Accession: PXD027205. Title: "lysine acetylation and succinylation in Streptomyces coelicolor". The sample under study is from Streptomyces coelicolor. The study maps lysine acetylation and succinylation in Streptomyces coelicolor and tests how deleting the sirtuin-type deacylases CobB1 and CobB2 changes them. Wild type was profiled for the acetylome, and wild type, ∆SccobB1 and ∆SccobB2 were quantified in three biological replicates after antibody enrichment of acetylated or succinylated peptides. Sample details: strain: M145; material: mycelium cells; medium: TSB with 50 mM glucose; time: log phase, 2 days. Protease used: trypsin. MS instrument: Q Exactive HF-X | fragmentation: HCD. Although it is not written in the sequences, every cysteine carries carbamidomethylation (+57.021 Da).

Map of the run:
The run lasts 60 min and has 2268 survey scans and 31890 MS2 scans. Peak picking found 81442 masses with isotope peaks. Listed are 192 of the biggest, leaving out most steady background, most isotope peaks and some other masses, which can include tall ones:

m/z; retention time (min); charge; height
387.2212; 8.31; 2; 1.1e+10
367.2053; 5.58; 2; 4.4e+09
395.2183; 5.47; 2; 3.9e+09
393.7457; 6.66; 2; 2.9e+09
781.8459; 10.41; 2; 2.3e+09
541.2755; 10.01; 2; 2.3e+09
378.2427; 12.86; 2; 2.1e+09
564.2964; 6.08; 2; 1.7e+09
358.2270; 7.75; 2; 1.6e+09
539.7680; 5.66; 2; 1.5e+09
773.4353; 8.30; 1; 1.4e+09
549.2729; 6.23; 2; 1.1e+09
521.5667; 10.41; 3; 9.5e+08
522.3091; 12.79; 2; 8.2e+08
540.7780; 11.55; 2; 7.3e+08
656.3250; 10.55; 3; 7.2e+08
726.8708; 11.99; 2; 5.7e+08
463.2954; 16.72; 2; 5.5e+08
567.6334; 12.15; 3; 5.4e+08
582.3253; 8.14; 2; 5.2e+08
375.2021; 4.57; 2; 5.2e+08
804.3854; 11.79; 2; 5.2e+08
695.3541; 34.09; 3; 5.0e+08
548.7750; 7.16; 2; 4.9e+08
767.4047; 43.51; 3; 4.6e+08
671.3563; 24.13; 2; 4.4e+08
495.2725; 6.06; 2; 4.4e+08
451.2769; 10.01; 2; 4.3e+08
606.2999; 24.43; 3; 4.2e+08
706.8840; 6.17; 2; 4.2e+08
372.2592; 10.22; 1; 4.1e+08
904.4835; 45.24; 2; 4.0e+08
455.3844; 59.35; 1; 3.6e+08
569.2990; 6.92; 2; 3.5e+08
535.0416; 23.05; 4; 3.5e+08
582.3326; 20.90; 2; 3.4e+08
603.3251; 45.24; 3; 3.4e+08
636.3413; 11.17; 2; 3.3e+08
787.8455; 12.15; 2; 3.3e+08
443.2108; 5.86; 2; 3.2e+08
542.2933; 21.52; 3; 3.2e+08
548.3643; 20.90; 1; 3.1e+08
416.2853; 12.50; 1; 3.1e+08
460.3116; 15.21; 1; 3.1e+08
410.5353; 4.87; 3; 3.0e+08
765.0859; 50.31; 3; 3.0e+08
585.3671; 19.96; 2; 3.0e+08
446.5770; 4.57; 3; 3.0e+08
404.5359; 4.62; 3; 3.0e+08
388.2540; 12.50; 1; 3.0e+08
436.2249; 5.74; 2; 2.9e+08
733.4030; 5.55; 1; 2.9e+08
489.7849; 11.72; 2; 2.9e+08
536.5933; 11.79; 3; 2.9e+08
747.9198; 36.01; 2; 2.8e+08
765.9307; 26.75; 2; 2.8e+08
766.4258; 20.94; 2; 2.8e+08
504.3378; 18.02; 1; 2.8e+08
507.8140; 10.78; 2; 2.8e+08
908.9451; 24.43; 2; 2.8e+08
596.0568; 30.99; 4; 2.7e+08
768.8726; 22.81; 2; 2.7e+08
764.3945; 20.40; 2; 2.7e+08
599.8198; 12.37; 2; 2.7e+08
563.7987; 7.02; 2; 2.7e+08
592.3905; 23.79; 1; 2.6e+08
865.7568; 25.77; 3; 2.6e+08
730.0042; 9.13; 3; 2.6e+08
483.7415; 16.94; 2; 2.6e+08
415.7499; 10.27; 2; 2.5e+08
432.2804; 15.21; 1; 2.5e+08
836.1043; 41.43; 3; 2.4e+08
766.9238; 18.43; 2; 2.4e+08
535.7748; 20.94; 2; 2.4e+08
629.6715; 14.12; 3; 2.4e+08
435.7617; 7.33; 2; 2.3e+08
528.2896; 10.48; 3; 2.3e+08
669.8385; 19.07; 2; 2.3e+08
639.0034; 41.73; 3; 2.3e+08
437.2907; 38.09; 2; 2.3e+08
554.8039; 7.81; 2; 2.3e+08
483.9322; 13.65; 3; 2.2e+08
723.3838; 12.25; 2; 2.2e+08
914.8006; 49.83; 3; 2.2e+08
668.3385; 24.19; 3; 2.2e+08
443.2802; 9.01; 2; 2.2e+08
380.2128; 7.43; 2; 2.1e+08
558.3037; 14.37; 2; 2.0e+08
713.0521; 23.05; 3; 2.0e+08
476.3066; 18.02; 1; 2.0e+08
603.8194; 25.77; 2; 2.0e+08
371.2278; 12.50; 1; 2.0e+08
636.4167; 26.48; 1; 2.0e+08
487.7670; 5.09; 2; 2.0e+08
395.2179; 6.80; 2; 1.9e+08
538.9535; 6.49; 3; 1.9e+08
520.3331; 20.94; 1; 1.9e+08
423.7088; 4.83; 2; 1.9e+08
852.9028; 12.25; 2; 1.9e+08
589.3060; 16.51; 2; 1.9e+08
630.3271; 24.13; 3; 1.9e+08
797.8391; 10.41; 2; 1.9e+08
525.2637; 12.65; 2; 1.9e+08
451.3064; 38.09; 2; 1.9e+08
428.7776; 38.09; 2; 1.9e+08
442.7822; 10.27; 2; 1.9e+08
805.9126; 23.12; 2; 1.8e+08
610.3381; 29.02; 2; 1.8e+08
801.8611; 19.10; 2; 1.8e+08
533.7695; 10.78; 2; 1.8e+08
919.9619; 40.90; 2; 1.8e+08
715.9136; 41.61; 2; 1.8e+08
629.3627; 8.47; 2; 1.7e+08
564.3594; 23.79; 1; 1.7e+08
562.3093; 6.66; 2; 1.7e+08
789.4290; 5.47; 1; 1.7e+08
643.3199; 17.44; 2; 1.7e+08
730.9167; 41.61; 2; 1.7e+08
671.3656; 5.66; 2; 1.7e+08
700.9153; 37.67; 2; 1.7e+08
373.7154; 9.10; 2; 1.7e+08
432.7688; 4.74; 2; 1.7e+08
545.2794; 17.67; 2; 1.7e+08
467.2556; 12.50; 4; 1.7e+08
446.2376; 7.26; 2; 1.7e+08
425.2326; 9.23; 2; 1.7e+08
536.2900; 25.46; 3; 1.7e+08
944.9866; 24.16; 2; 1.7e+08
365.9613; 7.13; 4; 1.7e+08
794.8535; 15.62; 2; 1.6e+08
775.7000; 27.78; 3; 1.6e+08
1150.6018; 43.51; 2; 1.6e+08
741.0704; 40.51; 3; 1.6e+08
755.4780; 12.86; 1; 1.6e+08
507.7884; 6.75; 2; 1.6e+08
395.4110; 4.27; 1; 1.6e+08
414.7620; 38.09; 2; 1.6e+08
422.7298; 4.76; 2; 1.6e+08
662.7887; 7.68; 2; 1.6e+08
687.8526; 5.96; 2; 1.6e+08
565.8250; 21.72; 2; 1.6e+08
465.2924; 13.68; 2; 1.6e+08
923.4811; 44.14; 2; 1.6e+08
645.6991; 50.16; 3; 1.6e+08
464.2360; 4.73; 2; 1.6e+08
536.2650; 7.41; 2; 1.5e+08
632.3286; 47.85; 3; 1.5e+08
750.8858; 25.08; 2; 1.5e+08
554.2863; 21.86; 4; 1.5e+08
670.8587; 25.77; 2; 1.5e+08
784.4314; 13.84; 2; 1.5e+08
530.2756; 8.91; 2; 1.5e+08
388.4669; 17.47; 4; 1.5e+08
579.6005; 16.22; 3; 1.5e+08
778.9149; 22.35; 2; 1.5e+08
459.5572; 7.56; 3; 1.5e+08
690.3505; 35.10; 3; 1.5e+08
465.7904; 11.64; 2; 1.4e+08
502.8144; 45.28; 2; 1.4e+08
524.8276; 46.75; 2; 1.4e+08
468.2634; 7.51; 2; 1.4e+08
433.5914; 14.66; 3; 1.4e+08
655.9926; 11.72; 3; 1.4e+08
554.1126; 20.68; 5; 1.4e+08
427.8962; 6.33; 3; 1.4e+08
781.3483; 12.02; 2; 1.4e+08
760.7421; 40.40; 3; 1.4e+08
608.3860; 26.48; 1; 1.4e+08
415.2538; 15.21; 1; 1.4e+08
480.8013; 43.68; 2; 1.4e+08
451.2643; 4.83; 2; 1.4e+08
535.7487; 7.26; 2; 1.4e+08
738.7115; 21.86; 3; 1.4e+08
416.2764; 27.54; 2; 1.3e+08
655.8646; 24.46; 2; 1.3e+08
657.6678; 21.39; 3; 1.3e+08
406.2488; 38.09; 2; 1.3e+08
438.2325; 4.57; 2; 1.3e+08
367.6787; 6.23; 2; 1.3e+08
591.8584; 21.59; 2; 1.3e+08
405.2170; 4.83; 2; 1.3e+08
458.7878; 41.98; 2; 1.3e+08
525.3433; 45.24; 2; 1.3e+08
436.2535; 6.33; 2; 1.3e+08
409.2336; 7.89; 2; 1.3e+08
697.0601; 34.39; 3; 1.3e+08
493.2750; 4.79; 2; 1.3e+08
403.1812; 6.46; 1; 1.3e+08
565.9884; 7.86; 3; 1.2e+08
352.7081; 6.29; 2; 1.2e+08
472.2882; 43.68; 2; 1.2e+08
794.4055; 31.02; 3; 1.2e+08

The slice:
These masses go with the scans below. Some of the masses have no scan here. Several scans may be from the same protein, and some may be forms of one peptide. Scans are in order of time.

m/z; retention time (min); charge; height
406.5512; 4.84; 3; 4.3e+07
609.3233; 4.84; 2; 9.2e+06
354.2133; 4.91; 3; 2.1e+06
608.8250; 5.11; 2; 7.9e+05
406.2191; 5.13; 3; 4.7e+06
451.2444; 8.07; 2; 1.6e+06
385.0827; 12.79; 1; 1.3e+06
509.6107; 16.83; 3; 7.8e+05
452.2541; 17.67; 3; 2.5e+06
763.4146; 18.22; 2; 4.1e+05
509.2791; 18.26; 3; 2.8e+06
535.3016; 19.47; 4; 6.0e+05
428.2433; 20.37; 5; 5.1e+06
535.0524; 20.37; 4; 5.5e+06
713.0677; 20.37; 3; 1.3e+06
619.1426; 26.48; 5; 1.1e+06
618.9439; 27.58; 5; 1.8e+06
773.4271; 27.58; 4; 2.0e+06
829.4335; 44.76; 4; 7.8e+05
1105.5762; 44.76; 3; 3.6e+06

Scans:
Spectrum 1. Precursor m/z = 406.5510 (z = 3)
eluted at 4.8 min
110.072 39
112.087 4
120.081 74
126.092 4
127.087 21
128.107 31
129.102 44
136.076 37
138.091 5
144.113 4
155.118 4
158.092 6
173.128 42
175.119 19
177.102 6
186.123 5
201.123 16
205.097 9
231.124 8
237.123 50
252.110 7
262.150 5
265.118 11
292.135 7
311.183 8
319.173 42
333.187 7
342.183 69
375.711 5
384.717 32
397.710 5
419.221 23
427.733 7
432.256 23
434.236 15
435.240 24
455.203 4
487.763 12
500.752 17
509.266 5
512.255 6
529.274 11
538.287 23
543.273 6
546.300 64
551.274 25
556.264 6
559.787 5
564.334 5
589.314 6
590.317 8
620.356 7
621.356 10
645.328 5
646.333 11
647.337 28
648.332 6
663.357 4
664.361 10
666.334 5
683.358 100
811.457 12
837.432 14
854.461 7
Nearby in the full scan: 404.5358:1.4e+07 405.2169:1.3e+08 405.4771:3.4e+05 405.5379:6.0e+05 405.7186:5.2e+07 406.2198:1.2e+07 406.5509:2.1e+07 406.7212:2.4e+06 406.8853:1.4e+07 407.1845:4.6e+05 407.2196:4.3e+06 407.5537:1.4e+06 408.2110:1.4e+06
Possible identities:
- VTYK[Carbamyl]HNIGSR (confidence 90%)
Peak annotations: 175.119 -> y1+ | 262.150 -> y2+ | 319.173 -> y3+ | 432.256 -> y4+ | 546.300 -> y5+ | 683.358 -> y6+ | 342.183 -> y6++ | 854.461 -> y7+ | 427.733 -> y7++ | 509.266 -> y8++ | 559.787 -> y9++ | 201.123 -> b2+ | 158.092 -> y1-NH3+ | 529.274 -> y5-NH3+ | 666.334 -> y6-NH3+ | 837.432 -> y7-NH3+ | 419.221 -> y7-NH3++ | 500.752 -> y8-NH3++ | 551.274 -> y9-NH3++ | 173.128 -> a2+ | 237.123 -> int TY-CO | 252.110 -> int HN | 265.118 -> int TY | 110.072 -> immonium H | 112.087 -> immonium R-NH3 | 136.076 -> immonium Y

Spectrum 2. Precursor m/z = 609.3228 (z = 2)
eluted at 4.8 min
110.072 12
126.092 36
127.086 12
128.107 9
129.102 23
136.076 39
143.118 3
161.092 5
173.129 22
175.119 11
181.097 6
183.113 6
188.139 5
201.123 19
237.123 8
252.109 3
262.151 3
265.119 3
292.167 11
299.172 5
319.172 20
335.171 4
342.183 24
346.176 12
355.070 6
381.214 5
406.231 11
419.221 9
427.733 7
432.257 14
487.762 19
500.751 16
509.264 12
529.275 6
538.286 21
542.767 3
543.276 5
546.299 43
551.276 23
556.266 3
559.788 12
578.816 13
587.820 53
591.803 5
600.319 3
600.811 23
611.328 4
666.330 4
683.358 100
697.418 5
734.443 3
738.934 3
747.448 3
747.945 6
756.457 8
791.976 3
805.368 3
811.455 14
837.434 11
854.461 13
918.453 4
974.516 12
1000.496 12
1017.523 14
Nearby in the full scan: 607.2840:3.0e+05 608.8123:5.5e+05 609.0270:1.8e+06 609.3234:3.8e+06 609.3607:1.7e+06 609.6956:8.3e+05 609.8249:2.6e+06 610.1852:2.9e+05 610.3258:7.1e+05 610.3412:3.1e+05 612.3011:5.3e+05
Same neutral mass as scan 1, in a different charge state and at about the same time. Shared peaks include that scan's y4+, y5+, y6+, y6++, y7+, y7++, y8++ and y9++.
Possible identities:
- VTYK[Carbamyl]HNIGSR (confidence 90%)
Peak annotations: 175.119 -> y1+ | 262.151 -> y2+ | 319.172 -> y3+ | 432.257 -> y4+ | 546.299 -> y5+ | 683.358 -> y6+ | 342.183 -> y6++ | 854.461 -> y7+ | 427.733 -> y7++ | 1017.523 -> y8+ | 509.264 -> y8++ | 559.788 -> y9++ | 201.123 -> b2+ | 529.275 -> y5-NH3+ | 666.330 -> y6-NH3+ | 837.434 -> y7-NH3+ | 419.221 -> y7-NH3++ | 1000.496 -> y8-NH3+ | 500.751 -> y8-NH3++ | 551.276 -> y9-NH3++ | 183.113 -> b2-H2O+ | 346.176 -> b3-H2O+ | 173.129 -> a2+ | 600.319 -> precursor-H2O++ | 600.811 -> precursor-NH3++ | 237.123 -> int TY-CO | 252.109 -> int HN | 265.119 -> int TY | 335.171 -> int YK[Carbamyl] | 110.072 -> immonium H | 136.076 -> immonium Y

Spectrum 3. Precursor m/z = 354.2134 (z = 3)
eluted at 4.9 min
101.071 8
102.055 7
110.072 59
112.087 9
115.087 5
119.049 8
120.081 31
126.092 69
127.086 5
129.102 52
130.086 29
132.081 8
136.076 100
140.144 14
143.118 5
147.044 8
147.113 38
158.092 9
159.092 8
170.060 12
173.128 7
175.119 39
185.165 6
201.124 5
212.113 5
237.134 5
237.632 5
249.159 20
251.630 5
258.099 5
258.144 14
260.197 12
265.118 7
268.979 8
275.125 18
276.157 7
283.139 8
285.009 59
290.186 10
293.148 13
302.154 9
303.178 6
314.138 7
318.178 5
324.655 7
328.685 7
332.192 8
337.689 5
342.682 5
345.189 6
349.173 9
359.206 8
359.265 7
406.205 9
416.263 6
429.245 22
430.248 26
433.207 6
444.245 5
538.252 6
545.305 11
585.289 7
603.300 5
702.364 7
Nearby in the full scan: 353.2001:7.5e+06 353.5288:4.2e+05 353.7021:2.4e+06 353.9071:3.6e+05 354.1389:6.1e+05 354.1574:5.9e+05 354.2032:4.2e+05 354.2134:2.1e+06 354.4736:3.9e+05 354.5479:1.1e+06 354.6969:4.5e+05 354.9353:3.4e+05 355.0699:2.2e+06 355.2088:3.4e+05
Possible identities:
- HHGK[Acetyl]TVVIK (confidence 99%)
Peak annotations: 147.113 -> y1+ | 260.197 -> y2+ | 359.265 -> y3+ | 275.125 -> b2+ | 251.630 -> b4++ | 603.300 -> b5+ | 302.154 -> b5++ | 702.364 -> b6+ | 129.102 -> y1-H2O+ | 130.086 -> y1-NH3+ | 314.138 -> b3-H2O+ | 585.289 -> b5-H2O+ | 293.148 -> b5-H2O++ | 342.682 -> b6-H2O++ | 110.072 -> immonium H | 126.092 -> immonium K(ac)-NH3 | 143.118 -> immonium K(ac)

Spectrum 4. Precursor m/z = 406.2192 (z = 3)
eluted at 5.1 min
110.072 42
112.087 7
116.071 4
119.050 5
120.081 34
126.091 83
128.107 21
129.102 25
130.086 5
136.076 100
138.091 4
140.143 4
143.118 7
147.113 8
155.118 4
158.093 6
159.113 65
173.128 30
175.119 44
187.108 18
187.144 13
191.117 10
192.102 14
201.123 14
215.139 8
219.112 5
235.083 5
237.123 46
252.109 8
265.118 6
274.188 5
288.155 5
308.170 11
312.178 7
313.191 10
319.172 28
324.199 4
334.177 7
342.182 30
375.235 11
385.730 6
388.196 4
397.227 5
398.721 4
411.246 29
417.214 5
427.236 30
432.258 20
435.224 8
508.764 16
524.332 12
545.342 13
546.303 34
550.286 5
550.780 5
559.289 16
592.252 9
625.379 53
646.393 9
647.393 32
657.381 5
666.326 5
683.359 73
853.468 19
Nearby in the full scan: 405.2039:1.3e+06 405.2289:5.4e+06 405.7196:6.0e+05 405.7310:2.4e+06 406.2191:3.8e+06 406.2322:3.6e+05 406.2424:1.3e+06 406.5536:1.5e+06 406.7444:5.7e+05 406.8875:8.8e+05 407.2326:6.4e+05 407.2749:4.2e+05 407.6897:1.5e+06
Against scan 2, this peptide measures about 1.00 Da lighter. Shared peaks include scan 2's b2+, y1+, y3+, y4+, y5+, y6+ and y6++. Moved by the same mass, divided by the ion's charge: scan 2's y7+ to 853.468, y7++ to 427.236, y8++ to 508.764, y9++ to 559.289.
Possible identities:
- VTYK[Acetyl]HNIGSR (confidence 99%)
Peak annotations: 175.119 -> y1+ | 319.172 -> y3+ | 432.258 -> y4+ | 546.303 -> y5+ | 683.359 -> y6+ | 342.182 -> y6++ | 853.468 -> y7+ | 427.236 -> y7++ | 508.764 -> y8++ | 559.289 -> y9++ | 201.123 -> b2+ | 158.093 -> y1-NH3+ | 666.326 -> y6-NH3+ | 550.286 -> y9-H2O++ | 550.780 -> y9-NH3++ | 173.128 -> a2+ | 237.123 -> int TY-CO | 252.109 -> int HN | 265.118 -> int TY | 308.170 -> int K[Acetyl]H | 334.177 -> int YK[Acetyl] | 417.214 -> int TYK[Acetyl]-H2O | 435.224 -> int TYK[Acetyl] | 110.072 -> immonium H | 112.087 -> immonium R-NH3 | 126.091 -> immonium K(ac)-NH3 | 136.076 -> immonium Y | 143.118 -> immonium K(ac)

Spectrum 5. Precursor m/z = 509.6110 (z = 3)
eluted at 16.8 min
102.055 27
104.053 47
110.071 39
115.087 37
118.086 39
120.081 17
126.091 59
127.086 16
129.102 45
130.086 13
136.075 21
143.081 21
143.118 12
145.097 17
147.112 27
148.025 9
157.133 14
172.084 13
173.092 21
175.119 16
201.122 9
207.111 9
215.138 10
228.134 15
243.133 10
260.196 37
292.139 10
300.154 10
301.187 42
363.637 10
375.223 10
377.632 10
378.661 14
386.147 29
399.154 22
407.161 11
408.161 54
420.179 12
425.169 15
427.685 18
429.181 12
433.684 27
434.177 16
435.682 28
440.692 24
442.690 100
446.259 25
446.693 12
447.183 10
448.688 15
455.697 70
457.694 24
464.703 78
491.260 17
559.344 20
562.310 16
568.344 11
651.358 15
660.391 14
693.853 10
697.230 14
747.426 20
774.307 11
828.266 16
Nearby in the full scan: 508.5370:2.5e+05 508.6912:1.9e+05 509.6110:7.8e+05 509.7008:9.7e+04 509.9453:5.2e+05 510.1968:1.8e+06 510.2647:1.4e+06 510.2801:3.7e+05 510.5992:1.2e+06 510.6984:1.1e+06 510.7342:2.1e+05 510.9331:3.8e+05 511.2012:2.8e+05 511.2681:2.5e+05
Possible identities:
- K[Carbamyl]HGLTAESTLADLK (confidence 85%)
- [Carbamyl]-KHGLTAESTLADLK (confidence 5%)
Peak annotations, assuming the first: 147.112 -> y1+ | 260.196 -> y2+ | 375.223 -> y3+ | 446.259 -> y4+ | 559.344 -> y5+ | 660.391 -> y6+ | 747.426 -> y7+ | 651.358 -> b6+ | 129.102 -> y1-H2O+ | 130.086 -> y1-NH3+ | 292.139 -> b2-NH3+ | 562.310 -> b5-H2O+ | 102.055 -> immonium E | 110.071 -> immonium H

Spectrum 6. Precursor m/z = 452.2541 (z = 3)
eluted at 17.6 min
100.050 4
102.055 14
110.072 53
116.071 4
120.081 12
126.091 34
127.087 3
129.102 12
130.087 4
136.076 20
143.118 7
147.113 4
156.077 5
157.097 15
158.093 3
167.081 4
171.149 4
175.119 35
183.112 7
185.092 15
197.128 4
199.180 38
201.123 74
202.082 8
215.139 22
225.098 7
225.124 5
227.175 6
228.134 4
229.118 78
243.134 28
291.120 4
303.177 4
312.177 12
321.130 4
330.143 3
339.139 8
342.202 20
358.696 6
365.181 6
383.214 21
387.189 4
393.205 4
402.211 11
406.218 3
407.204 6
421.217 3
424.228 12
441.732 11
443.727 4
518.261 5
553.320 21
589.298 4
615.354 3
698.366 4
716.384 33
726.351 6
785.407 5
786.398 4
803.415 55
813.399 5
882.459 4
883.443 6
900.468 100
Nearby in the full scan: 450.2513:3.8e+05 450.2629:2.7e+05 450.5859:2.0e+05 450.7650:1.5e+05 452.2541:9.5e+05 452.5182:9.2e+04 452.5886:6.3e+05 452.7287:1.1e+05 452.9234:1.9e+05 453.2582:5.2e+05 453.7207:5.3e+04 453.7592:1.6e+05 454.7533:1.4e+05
Possible identities:
- VELIPSYK[Acetyl]AHR (confidence 99%)
Peak annotations: 175.119 -> y1+ | 312.177 -> y2+ | 383.214 -> y3+ | 553.320 -> y4+ | 716.384 -> y5+ | 358.696 -> y5++ | 803.415 -> y6+ | 402.211 -> y6++ | 900.468 -> y7+ | 229.118 -> b2+ | 342.202 -> b3+ | 158.093 -> y1-NH3+ | 785.407 -> y6-H2O+ | 393.205 -> y6-H2O++ | 882.459 -> y7-H2O+ | 883.443 -> y7-NH3+ | 441.732 -> y7-H2O++ | 201.123 -> a2+ | 157.097 -> int PS-CO | 167.081 -> int PS-H2O | 185.092 -> int PS | 199.180 -> int LI-CO | 215.139 -> int EL-CO | 225.124 -> int EL-H2O | 227.175 -> int LI | 243.134 -> int EL | 518.261 -> int PSYK[Acetyl] | 589.298 -> int PSYK[Acetyl]A | 102.055 -> immonium E | 110.072 -> immonium H | 126.091 -> immonium K(ac)-NH3 | 136.076 -> immonium Y | 143.118 -> immonium K(ac)

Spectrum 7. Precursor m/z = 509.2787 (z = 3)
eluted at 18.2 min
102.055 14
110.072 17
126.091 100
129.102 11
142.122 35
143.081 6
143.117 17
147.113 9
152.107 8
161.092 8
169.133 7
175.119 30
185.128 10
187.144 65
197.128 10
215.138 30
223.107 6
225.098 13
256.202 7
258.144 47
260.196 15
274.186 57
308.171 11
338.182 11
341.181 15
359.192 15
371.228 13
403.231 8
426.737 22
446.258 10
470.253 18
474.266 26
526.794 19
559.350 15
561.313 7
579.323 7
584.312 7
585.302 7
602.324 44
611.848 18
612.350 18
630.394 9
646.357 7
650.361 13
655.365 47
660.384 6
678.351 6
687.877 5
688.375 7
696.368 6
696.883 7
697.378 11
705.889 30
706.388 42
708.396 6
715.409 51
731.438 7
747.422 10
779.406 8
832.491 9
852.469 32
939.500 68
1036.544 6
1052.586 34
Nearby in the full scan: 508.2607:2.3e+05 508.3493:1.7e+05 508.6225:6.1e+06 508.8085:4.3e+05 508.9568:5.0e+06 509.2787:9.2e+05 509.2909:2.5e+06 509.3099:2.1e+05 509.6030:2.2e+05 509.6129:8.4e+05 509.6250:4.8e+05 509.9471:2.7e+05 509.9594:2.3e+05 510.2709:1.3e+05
Against scan 5, this peptide measures about 1.00 Da lighter. Shared peaks include that scan's y1+, y2+, y4+, y5+, y6+ and y7+. Shifted by that mass: scan 5's b6+ to 650.361.
Possible identities:
- K[Acetyl]HGLTAESTLADLK (confidence 90%)
Peak annotations: 147.113 -> y1+ | 260.196 -> y2+ | 446.258 -> y4+ | 559.350 -> y5+ | 660.384 -> y6+ | 747.422 -> y7+ | 678.351 -> y13++ | 308.171 -> b2+ | 579.323 -> b5+ | 650.361 -> b6+ | 779.406 -> b7+ | 129.102 -> y1-H2O+ | 561.313 -> b5-H2O+ | 143.117 -> a1+ | 102.055 -> immonium E | 110.072 -> immonium H | 126.091 -> immonium K(ac)-NH3

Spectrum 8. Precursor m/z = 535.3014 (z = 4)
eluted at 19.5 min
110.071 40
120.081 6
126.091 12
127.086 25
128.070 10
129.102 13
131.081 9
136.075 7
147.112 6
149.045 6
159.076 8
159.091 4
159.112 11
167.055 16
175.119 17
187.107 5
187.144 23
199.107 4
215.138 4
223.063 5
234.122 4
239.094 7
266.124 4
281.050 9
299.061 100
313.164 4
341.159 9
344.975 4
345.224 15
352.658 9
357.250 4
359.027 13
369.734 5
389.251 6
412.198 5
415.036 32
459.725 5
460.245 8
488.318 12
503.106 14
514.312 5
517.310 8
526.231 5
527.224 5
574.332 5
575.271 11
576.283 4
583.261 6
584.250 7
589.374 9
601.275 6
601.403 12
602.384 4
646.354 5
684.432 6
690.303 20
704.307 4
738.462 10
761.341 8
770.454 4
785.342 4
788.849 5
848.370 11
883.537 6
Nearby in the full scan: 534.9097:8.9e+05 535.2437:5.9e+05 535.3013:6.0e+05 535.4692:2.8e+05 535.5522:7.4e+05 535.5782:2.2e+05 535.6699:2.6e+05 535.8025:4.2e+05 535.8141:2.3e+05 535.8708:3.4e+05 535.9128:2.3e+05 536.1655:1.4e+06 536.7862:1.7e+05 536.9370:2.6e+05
Possible identities:
- TLHQVSHDPTLK[Acetyl]HLVTLR via the M+1 peak (confidence 80%)
Peak annotations: 175.119 -> y1+ | 389.251 -> y3+ | 488.318 -> y4+ | 601.403 -> y5+ | 738.462 -> y6+ | 369.734 -> y6++ | 215.138 -> b2+ | 459.725 -> b8++ | 187.144 -> a2+ | 110.071 -> immonium H | 126.091 -> immonium K(ac)-NH3

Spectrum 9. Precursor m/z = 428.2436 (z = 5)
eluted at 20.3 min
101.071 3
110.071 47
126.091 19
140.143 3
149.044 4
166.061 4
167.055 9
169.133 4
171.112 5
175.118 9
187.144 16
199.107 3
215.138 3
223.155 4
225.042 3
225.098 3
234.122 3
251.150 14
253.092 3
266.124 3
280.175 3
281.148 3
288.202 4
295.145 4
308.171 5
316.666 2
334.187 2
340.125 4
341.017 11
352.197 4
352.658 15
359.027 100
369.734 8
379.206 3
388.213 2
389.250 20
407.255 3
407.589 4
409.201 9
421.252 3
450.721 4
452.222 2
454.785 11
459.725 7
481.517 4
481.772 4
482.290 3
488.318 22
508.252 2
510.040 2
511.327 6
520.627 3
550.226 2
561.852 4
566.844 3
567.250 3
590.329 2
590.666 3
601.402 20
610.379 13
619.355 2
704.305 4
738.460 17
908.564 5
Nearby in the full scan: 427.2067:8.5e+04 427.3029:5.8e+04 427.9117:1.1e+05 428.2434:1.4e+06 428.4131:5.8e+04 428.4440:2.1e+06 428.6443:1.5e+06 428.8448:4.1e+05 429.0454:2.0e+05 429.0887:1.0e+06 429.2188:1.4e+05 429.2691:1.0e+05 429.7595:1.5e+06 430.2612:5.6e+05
Possible identities:
- TLHQVSHDPTLK[Acetyl]HLVTLR (confidence 99%)
Peak annotations: 175.118 -> y1+ | 288.202 -> y2+ | 389.250 -> y3+ | 488.318 -> y4+ | 601.402 -> y5+ | 738.460 -> y6+ | 369.734 -> y6++ | 908.564 -> y7+ | 454.785 -> y7++ | 511.327 -> y8++ | 561.852 -> y9++ | 610.379 -> y10++ | 407.255 -> y10+++ | 215.138 -> b2+ | 352.197 -> b3+ | 459.725 -> b8++ | 508.252 -> b9++ | 334.187 -> b3-H2O+ | 450.721 -> b8-H2O++ | 187.144 -> a2+ | 171.112 -> int PT-CO | 199.107 -> int PT | 223.155 -> int LH-CO | 225.098 -> int SH | 251.150 -> int LH | 253.092 -> int HD | 266.124 -> int HQ | 280.175 -> int K[Acetyl]H-CO | 308.171 -> int K[Acetyl]H | 340.125 -> int SHD | 379.206 -> int LHQ | 421.252 -> int LK[Acetyl]H | 452.222 -> int HQVS | 619.355 -> int PTLK[Acetyl]H | 101.071 -> immonium Q | 110.071 -> immonium H | 126.091 -> immonium K(ac)-NH3 | 407.589 -> y10+++ 13C

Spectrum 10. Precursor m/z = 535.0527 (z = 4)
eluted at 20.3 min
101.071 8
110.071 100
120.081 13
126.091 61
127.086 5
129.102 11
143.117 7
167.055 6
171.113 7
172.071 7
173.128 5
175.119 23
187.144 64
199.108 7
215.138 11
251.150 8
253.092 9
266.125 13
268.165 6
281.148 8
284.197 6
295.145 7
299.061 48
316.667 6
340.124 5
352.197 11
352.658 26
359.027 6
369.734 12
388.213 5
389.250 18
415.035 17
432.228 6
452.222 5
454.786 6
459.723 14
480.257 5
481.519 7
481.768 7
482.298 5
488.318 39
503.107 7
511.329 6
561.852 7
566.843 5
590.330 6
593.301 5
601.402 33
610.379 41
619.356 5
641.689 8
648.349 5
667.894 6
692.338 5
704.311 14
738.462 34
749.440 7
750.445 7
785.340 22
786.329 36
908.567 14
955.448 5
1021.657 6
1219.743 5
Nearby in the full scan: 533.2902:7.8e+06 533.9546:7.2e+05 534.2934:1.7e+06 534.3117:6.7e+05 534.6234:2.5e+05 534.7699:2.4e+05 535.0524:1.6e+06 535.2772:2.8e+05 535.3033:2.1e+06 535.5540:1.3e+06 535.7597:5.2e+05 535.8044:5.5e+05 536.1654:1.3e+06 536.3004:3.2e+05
The same neutral mass as scan 9, in a different charge state and at about the same time. The peaks in common include scan 9's y5+, y6+, y6++, y7+, y7++, y8++, y9++ and y10++.
Possible identities:
- TLHQVSHDPTLK[Acetyl]HLVTLR (confidence 99%)
Peak annotations: 175.119 -> y1+ | 389.250 -> y3+ | 488.318 -> y4+ | 601.402 -> y5+ | 738.462 -> y6+ | 369.734 -> y6++ | 908.567 -> y7+ | 454.786 -> y7++ | 1021.657 -> y8+ | 511.329 -> y8++ | 561.852 -> y9++ | 1219.743 -> y10+ | 610.379 -> y10++ | 667.894 -> y11++ | 641.689 -> y16+++ | 481.519 -> y16++++ | 215.138 -> b2+ | 352.197 -> b3+ | 480.257 -> b4+ | 459.723 -> b8++ | 648.349 -> b6-H2O+ | 187.144 -> a2+ | 171.113 -> int PT-CO | 199.108 -> int PT | 251.150 -> int LH | 253.092 -> int HD | 266.125 -> int HQ | 284.197 -> int LK[Acetyl] | 340.124 -> int SHD | 452.222 -> int HQVS | 482.298 -> int PTLK[Acetyl] | 619.356 -> int PTLK[Acetyl]H | 101.071 -> immonium Q | 110.071 -> immonium H | 126.091 -> immonium K(ac)-NH3 | 143.117 -> immonium K(ac) | 481.768 -> y16++++ 13C

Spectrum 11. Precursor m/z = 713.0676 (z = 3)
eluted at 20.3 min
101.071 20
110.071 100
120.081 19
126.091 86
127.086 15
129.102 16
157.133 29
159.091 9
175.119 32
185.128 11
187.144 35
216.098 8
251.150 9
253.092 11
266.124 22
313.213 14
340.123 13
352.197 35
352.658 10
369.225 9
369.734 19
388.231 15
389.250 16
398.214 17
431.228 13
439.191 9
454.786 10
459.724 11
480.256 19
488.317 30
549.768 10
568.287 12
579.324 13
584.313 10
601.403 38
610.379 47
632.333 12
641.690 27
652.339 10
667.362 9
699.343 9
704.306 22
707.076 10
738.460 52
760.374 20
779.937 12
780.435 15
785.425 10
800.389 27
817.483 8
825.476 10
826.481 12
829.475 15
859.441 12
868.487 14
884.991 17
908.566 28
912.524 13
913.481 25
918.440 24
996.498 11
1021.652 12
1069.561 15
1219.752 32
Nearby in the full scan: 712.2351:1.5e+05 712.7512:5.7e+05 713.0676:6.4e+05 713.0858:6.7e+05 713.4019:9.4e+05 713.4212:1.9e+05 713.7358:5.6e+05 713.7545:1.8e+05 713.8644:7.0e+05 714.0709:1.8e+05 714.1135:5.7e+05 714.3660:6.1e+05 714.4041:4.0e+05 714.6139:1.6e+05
The same neutral mass as scan 9, at another charge and at about the same time. Shared peaks include scan 9's y3+, y4+, y5+, y6+, y6++, y7+, y7++ and y10++.
Possible identities:
- TLHQVSHDPTLK[Acetyl]HLVTLR (confidence 99%)
Peak annotations: 175.119 -> y1+ | 389.250 -> y3+ | 488.317 -> y4+ | 601.403 -> y5+ | 738.460 -> y6+ | 369.734 -> y6++ | 908.566 -> y7+ | 454.786 -> y7++ | 1021.652 -> y8+ | 1219.752 -> y10+ | 610.379 -> y10++ | 779.937 -> y13++ | 829.475 -> y14++ | 641.690 -> y16+++ | 352.197 -> b3+ | 480.256 -> b4+ | 579.324 -> b5+ | 918.440 -> b8+ | 459.724 -> b8++ | 884.991 -> y15-NH3++ | 549.768 -> b10-H2O++ | 187.144 -> a2+ | 251.150 -> int LH | 253.092 -> int HD | 266.124 -> int HQ | 340.123 -> int SHD | 439.191 -> int VSHD | 101.071 -> immonium Q | 110.071 -> immonium H | 126.091 -> immonium K(ac)-NH3 | 780.435 -> y13++ 13C

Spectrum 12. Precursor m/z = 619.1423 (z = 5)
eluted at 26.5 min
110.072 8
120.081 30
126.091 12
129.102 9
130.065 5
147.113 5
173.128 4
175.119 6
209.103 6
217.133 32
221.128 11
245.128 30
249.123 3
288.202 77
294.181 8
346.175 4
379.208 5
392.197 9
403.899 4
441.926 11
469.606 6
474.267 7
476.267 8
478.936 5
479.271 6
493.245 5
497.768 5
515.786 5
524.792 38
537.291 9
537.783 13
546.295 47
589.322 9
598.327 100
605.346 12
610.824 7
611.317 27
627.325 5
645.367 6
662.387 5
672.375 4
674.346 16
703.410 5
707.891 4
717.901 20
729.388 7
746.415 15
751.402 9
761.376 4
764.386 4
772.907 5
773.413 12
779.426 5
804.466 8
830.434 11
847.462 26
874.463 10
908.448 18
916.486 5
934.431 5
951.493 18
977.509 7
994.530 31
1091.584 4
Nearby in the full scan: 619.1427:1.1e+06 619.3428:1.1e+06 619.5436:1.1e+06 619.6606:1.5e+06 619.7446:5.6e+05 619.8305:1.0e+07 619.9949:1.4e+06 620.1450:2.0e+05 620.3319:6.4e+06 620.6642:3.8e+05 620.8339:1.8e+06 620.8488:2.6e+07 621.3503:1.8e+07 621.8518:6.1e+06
Possible identities:
- HAGLKPVVVHGGGPQISAALDK[Carbamyl]HGIVSEFK (confidence 30%)
Peak annotations: 147.113 -> y1+ | 294.181 -> y2+ | 779.426 -> y7+ | 916.486 -> y8+ | 729.388 -> y13++ | 772.907 -> y14++ | 209.103 -> b2+ | 379.208 -> b4+ | 605.346 -> b13++ | 403.899 -> b13+++ | 717.901 -> b15++ | 478.936 -> b15+++ | 129.102 -> y1-H2O+ | 764.386 -> y14-NH3++ | 994.530 -> b21-NH3++ | 110.072 -> immonium H | 120.081 -> immonium F | 479.271 -> b15+++ 13C

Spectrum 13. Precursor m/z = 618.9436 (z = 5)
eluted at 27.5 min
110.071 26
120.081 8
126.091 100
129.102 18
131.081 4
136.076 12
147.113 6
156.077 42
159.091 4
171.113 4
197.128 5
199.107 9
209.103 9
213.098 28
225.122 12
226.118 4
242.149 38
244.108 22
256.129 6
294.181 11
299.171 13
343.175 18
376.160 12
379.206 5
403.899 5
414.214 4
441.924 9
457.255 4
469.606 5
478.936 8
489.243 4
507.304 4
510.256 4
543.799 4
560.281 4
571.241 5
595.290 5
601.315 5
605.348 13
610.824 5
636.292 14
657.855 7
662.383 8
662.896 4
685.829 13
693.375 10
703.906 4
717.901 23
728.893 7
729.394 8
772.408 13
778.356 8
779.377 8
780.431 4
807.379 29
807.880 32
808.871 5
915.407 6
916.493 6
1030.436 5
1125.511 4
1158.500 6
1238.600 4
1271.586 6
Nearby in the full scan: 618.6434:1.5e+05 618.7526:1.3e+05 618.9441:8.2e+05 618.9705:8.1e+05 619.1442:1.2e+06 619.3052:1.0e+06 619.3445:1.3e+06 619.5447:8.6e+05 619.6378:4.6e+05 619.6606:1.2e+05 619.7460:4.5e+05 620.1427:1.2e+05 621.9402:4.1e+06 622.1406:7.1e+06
Possible identities:
- HAGLKPVVVHGGGPQISAALDK[Acetyl]HGIVSEFK (confidence 99%)
Peak annotations: 147.113 -> y1+ | 294.181 -> y2+ | 510.256 -> y4+ | 916.493 -> y8+ | 543.799 -> y9++ | 601.315 -> y10++ | 657.855 -> y11++ | 693.375 -> y12++ | 728.893 -> y13++ | 772.408 -> y14++ | 209.103 -> b2+ | 379.206 -> b4+ | 507.304 -> b5+ | 605.348 -> b13++ | 403.899 -> b13+++ | 717.901 -> b15++ | 478.936 -> b15+++ | 129.102 -> y1-H2O+ | 242.149 -> int AGL | 110.071 -> immonium H | 120.081 -> immonium F | 126.091 -> immonium K(ac)-NH3 | 729.394 -> y13++ 13C

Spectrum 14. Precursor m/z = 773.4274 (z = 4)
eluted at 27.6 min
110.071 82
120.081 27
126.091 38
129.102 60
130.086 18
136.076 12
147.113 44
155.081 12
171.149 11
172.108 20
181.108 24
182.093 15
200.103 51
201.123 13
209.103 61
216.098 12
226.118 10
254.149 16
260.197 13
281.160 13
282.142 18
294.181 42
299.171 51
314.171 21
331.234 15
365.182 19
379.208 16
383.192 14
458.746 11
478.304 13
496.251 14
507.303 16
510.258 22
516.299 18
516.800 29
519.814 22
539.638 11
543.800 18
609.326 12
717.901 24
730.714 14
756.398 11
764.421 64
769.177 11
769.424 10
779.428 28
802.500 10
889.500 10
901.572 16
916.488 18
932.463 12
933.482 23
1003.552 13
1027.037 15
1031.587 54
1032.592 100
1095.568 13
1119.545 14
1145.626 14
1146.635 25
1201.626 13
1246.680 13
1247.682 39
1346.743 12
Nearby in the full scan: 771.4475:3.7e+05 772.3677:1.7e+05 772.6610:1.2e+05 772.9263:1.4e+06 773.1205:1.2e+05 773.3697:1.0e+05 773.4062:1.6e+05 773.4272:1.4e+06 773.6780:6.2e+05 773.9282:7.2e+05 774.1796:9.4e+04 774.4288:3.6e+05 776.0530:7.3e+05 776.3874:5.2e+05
Same neutral mass as scan 13, in a different charge state and at about the same time. The peaks in common include that scan's b4+, b5+, b15++, y1+, y2+, y4+, y8+ and y9++.
Possible identities:
- HAGLKPVVVHGGGPQISAALDK[Acetyl]HGIVSEFK (confidence 99%)
Peak annotations: 147.113 -> y1+ | 294.181 -> y2+ | 510.258 -> y4+ | 609.326 -> y5+ | 779.428 -> y7+ | 916.488 -> y8+ | 458.746 -> y8++ | 543.800 -> y9++ | 1201.626 -> y10+ | 1027.037 -> y20++ | 1095.568 -> y21++ | 730.714 -> y21+++ | 209.103 -> b2+ | 379.208 -> b4+ | 507.303 -> b5+ | 802.500 -> b8+ | 519.814 -> b10++ | 717.901 -> b15++ | 129.102 -> y1-H2O+ | 130.086 -> y1-NH3+ | 181.108 -> a2+ | 110.071 -> immonium H | 120.081 -> immonium F | 126.091 -> immonium K(ac)-NH3

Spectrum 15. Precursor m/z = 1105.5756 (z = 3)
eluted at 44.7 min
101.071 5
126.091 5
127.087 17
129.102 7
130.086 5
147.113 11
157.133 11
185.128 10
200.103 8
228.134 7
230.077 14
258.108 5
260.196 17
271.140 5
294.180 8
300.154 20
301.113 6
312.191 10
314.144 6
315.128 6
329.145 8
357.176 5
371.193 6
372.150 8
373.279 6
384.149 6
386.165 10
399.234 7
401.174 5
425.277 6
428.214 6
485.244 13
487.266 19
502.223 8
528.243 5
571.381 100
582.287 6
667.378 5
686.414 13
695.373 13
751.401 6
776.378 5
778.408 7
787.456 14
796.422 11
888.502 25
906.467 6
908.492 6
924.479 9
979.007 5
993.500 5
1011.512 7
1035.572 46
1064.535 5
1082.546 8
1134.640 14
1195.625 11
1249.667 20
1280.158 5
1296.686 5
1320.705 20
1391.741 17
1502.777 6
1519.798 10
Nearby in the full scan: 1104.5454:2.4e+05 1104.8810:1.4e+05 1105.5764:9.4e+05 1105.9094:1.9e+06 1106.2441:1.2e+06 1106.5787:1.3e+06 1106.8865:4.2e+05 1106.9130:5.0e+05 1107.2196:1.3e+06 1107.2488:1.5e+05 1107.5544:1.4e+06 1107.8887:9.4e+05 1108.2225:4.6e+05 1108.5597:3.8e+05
Possible identities:
- ALDAGGPLTQSALTK[Acetyl]NDVQAADVFTTDPTIIK via the M+1 peak (confidence 80%)
- ALDAGGPLTQSALTK[Acetyl]N[Deamidated]DVQAADVFTTDPTIIK (confidence 20%)
Peak annotations, assuming the first: 147.113 -> y1+ | 260.196 -> y2+ | 373.279 -> y3+ | 571.381 -> y5+ | 686.414 -> y6+ | 787.456 -> y7+ | 888.502 -> y8+ | 1035.572 -> y9+ | 1134.640 -> y10+ | 1249.667 -> y11+ | 1320.705 -> y12+ | 1391.741 -> y13+ | 1519.798 -> y14+ | 185.128 -> b2+ | 300.154 -> b3+ | 371.193 -> b4+ | 428.214 -> b5+ | 582.287 -> b7+ | 695.373 -> b8+ | 796.422 -> b9+ | 924.479 -> b10+ | 1011.512 -> b11+ | 1082.546 -> b12+ | 1195.625 -> b13+ | 1296.686 -> b14+ | 129.102 -> y1-H2O+ | 130.086 -> y1-NH3+ | 1502.777 -> y14-NH3+ | 751.401 -> y14-H2O++ | 778.408 -> b9-H2O+ | 906.467 -> b10-H2O+ | 993.500 -> b11-H2O+ | 1064.535 -> b12-H2O+ | 157.133 -> a2+ | 667.378 -> a8+ | 200.103 -> int QA | 228.134 -> int VQ | 230.077 -> int ND | 258.108 -> int AAD | 271.140 -> int QAA | 294.180 -> int PLT-H2O | 301.113 -> int DAGG | 312.191 -> int PLT | 329.145 -> int NDV | 357.176 -> int LDAG | 386.165 -> int QAAD | 425.277 -> int PTII | 101.071 -> immonium Q | 126.091 -> immonium K(ac)-NH3

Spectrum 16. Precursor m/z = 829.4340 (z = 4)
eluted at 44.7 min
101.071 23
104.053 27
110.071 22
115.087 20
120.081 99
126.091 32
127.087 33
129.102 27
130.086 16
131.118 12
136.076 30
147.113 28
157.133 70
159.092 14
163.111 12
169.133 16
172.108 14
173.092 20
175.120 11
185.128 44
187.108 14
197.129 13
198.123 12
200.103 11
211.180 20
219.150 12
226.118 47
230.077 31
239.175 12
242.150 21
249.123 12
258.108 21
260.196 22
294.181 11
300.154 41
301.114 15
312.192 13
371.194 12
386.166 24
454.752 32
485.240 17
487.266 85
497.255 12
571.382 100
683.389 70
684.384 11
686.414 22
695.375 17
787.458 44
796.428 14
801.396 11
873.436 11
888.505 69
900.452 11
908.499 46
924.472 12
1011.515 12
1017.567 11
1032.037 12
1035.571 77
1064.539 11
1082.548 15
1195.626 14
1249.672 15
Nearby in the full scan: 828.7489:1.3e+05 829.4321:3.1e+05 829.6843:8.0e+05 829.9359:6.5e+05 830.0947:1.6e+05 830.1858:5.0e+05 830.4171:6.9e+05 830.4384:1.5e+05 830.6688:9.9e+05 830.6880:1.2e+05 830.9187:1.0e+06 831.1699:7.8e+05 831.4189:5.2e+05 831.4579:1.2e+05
Possible identities:
- ALDAGGPLTQSALTK[Acetyl]NDVQAADVFTTDPTIIK via the M+1 peak (confidence 90%)
- ALDAGGPLTQSALTK[Acetyl]N[Deamidated]DVQAADVFTTDPTIIK (confidence 5%)
Peak annotations, assuming the first: 147.113 -> y1+ | 260.196 -> y2+ | 571.382 -> y5+ | 686.414 -> y6+ | 787.458 -> y7+ | 888.505 -> y8+ | 1035.571 -> y9+ | 1249.672 -> y11+ | 185.128 -> b2+ | 300.154 -> b3+ | 371.194 -> b4+ | 485.240 -> b6+ | 695.375 -> b8+ | 796.428 -> b9+ | 924.472 -> b10+ | 1011.515 -> b11+ | 1082.548 -> b12+ | 1195.626 -> b13+ | 129.102 -> y1-H2O+ | 130.086 -> y1-NH3+ | 1017.567 -> y9-H2O+ | 1064.539 -> b12-H2O+ | 157.133 -> a2+ | 172.108 -> int QA-CO | 200.103 -> int QA | 230.077 -> int ND | 249.123 -> int FT | 258.108 -> int AAD | 294.181 -> int PLT-H2O | 301.114 -> int DAGG | 312.192 -> int PLT | 386.166 -> int QAAD | 101.071 -> immonium Q | 120.081 -> immonium F | 126.091 -> immonium K(ac)-NH3

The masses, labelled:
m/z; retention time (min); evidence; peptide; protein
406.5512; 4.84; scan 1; VTYK[Carbamyl]HNIGSR; Secreted substrate-binding protein (Q9X832)
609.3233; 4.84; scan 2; VTYK[Carbamyl]HNIGSR; Secreted substrate-binding protein (Q9X832)
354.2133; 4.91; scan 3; HHGK[Acetyl]TVVIK; argB
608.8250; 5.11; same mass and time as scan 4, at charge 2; VTYK[Acetyl]HNIGSR; Secreted substrate-binding protein (Q9X832)
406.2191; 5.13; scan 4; VTYK[Acetyl]HNIGSR; Secreted substrate-binding protein (Q9X832)
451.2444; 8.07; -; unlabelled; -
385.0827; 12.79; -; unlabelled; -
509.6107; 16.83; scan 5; K[Carbamyl]HGLTAESTLADLK (site uncertain); Secreted substrate-binding protein (Q9X832)
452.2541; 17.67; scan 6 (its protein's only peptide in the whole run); VELIPSYK[Acetyl]AHR; SCO1622 (rests on one peptide)
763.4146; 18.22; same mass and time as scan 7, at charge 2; K[Acetyl]HGLTAESTLADLK; Secreted substrate-binding protein (Q9X832)
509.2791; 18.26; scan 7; K[Acetyl]HGLTAESTLADLK; Secreted substrate-binding protein (Q9X832)
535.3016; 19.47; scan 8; TLHQVSHDPTLK[Acetyl]HLVTLR via the M+1 peak (uncertain); Proteasome accessory factor PafA2 (O87595), if the peptide is right
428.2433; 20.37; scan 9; TLHQVSHDPTLK[Acetyl]HLVTLR; Proteasome accessory factor PafA2 (O87595)
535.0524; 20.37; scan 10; TLHQVSHDPTLK[Acetyl]HLVTLR; Proteasome accessory factor PafA2 (O87595)
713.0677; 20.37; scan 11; TLHQVSHDPTLK[Acetyl]HLVTLR; Proteasome accessory factor PafA2 (O87595)
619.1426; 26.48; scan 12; HAGLKPVVVHGGGPQISAALDK[Carbamyl]HGIVSEFK (only a guess); argB, if the peptide is right
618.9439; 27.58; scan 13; HAGLKPVVVHGGGPQISAALDK[Acetyl]HGIVSEFK; argB
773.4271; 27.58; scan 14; HAGLKPVVVHGGGPQISAALDK[Acetyl]HGIVSEFK; argB
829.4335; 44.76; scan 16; ALDAGGPLTQSALTK[Acetyl]NDVQAADVFTTDPTIIK via the M+1 peak; Secreted substrate-binding protein (Q9X832)
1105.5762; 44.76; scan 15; ALDAGGPLTQSALTK[Acetyl]NDVQAADVFTTDPTIIK via the M+1 peak (uncertain); Secreted substrate-binding protein (Q9X832)

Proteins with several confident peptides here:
- Scans 1, 2, 4, 5, 7, 15 and 16: 3 peptides of Secreted substrate-binding protein (SCO6065, Q9X832). These scans cover residues 82-91, 164-177 and 214-245 of its 320 residues.
- Scans 3, 13 and 14: 2 peptides of Acetylglutamate kinase (argB, Q9L1A3). These scans cover residues 32-40 and 64-93 of its 306 residues. Scan 12 may belong here too.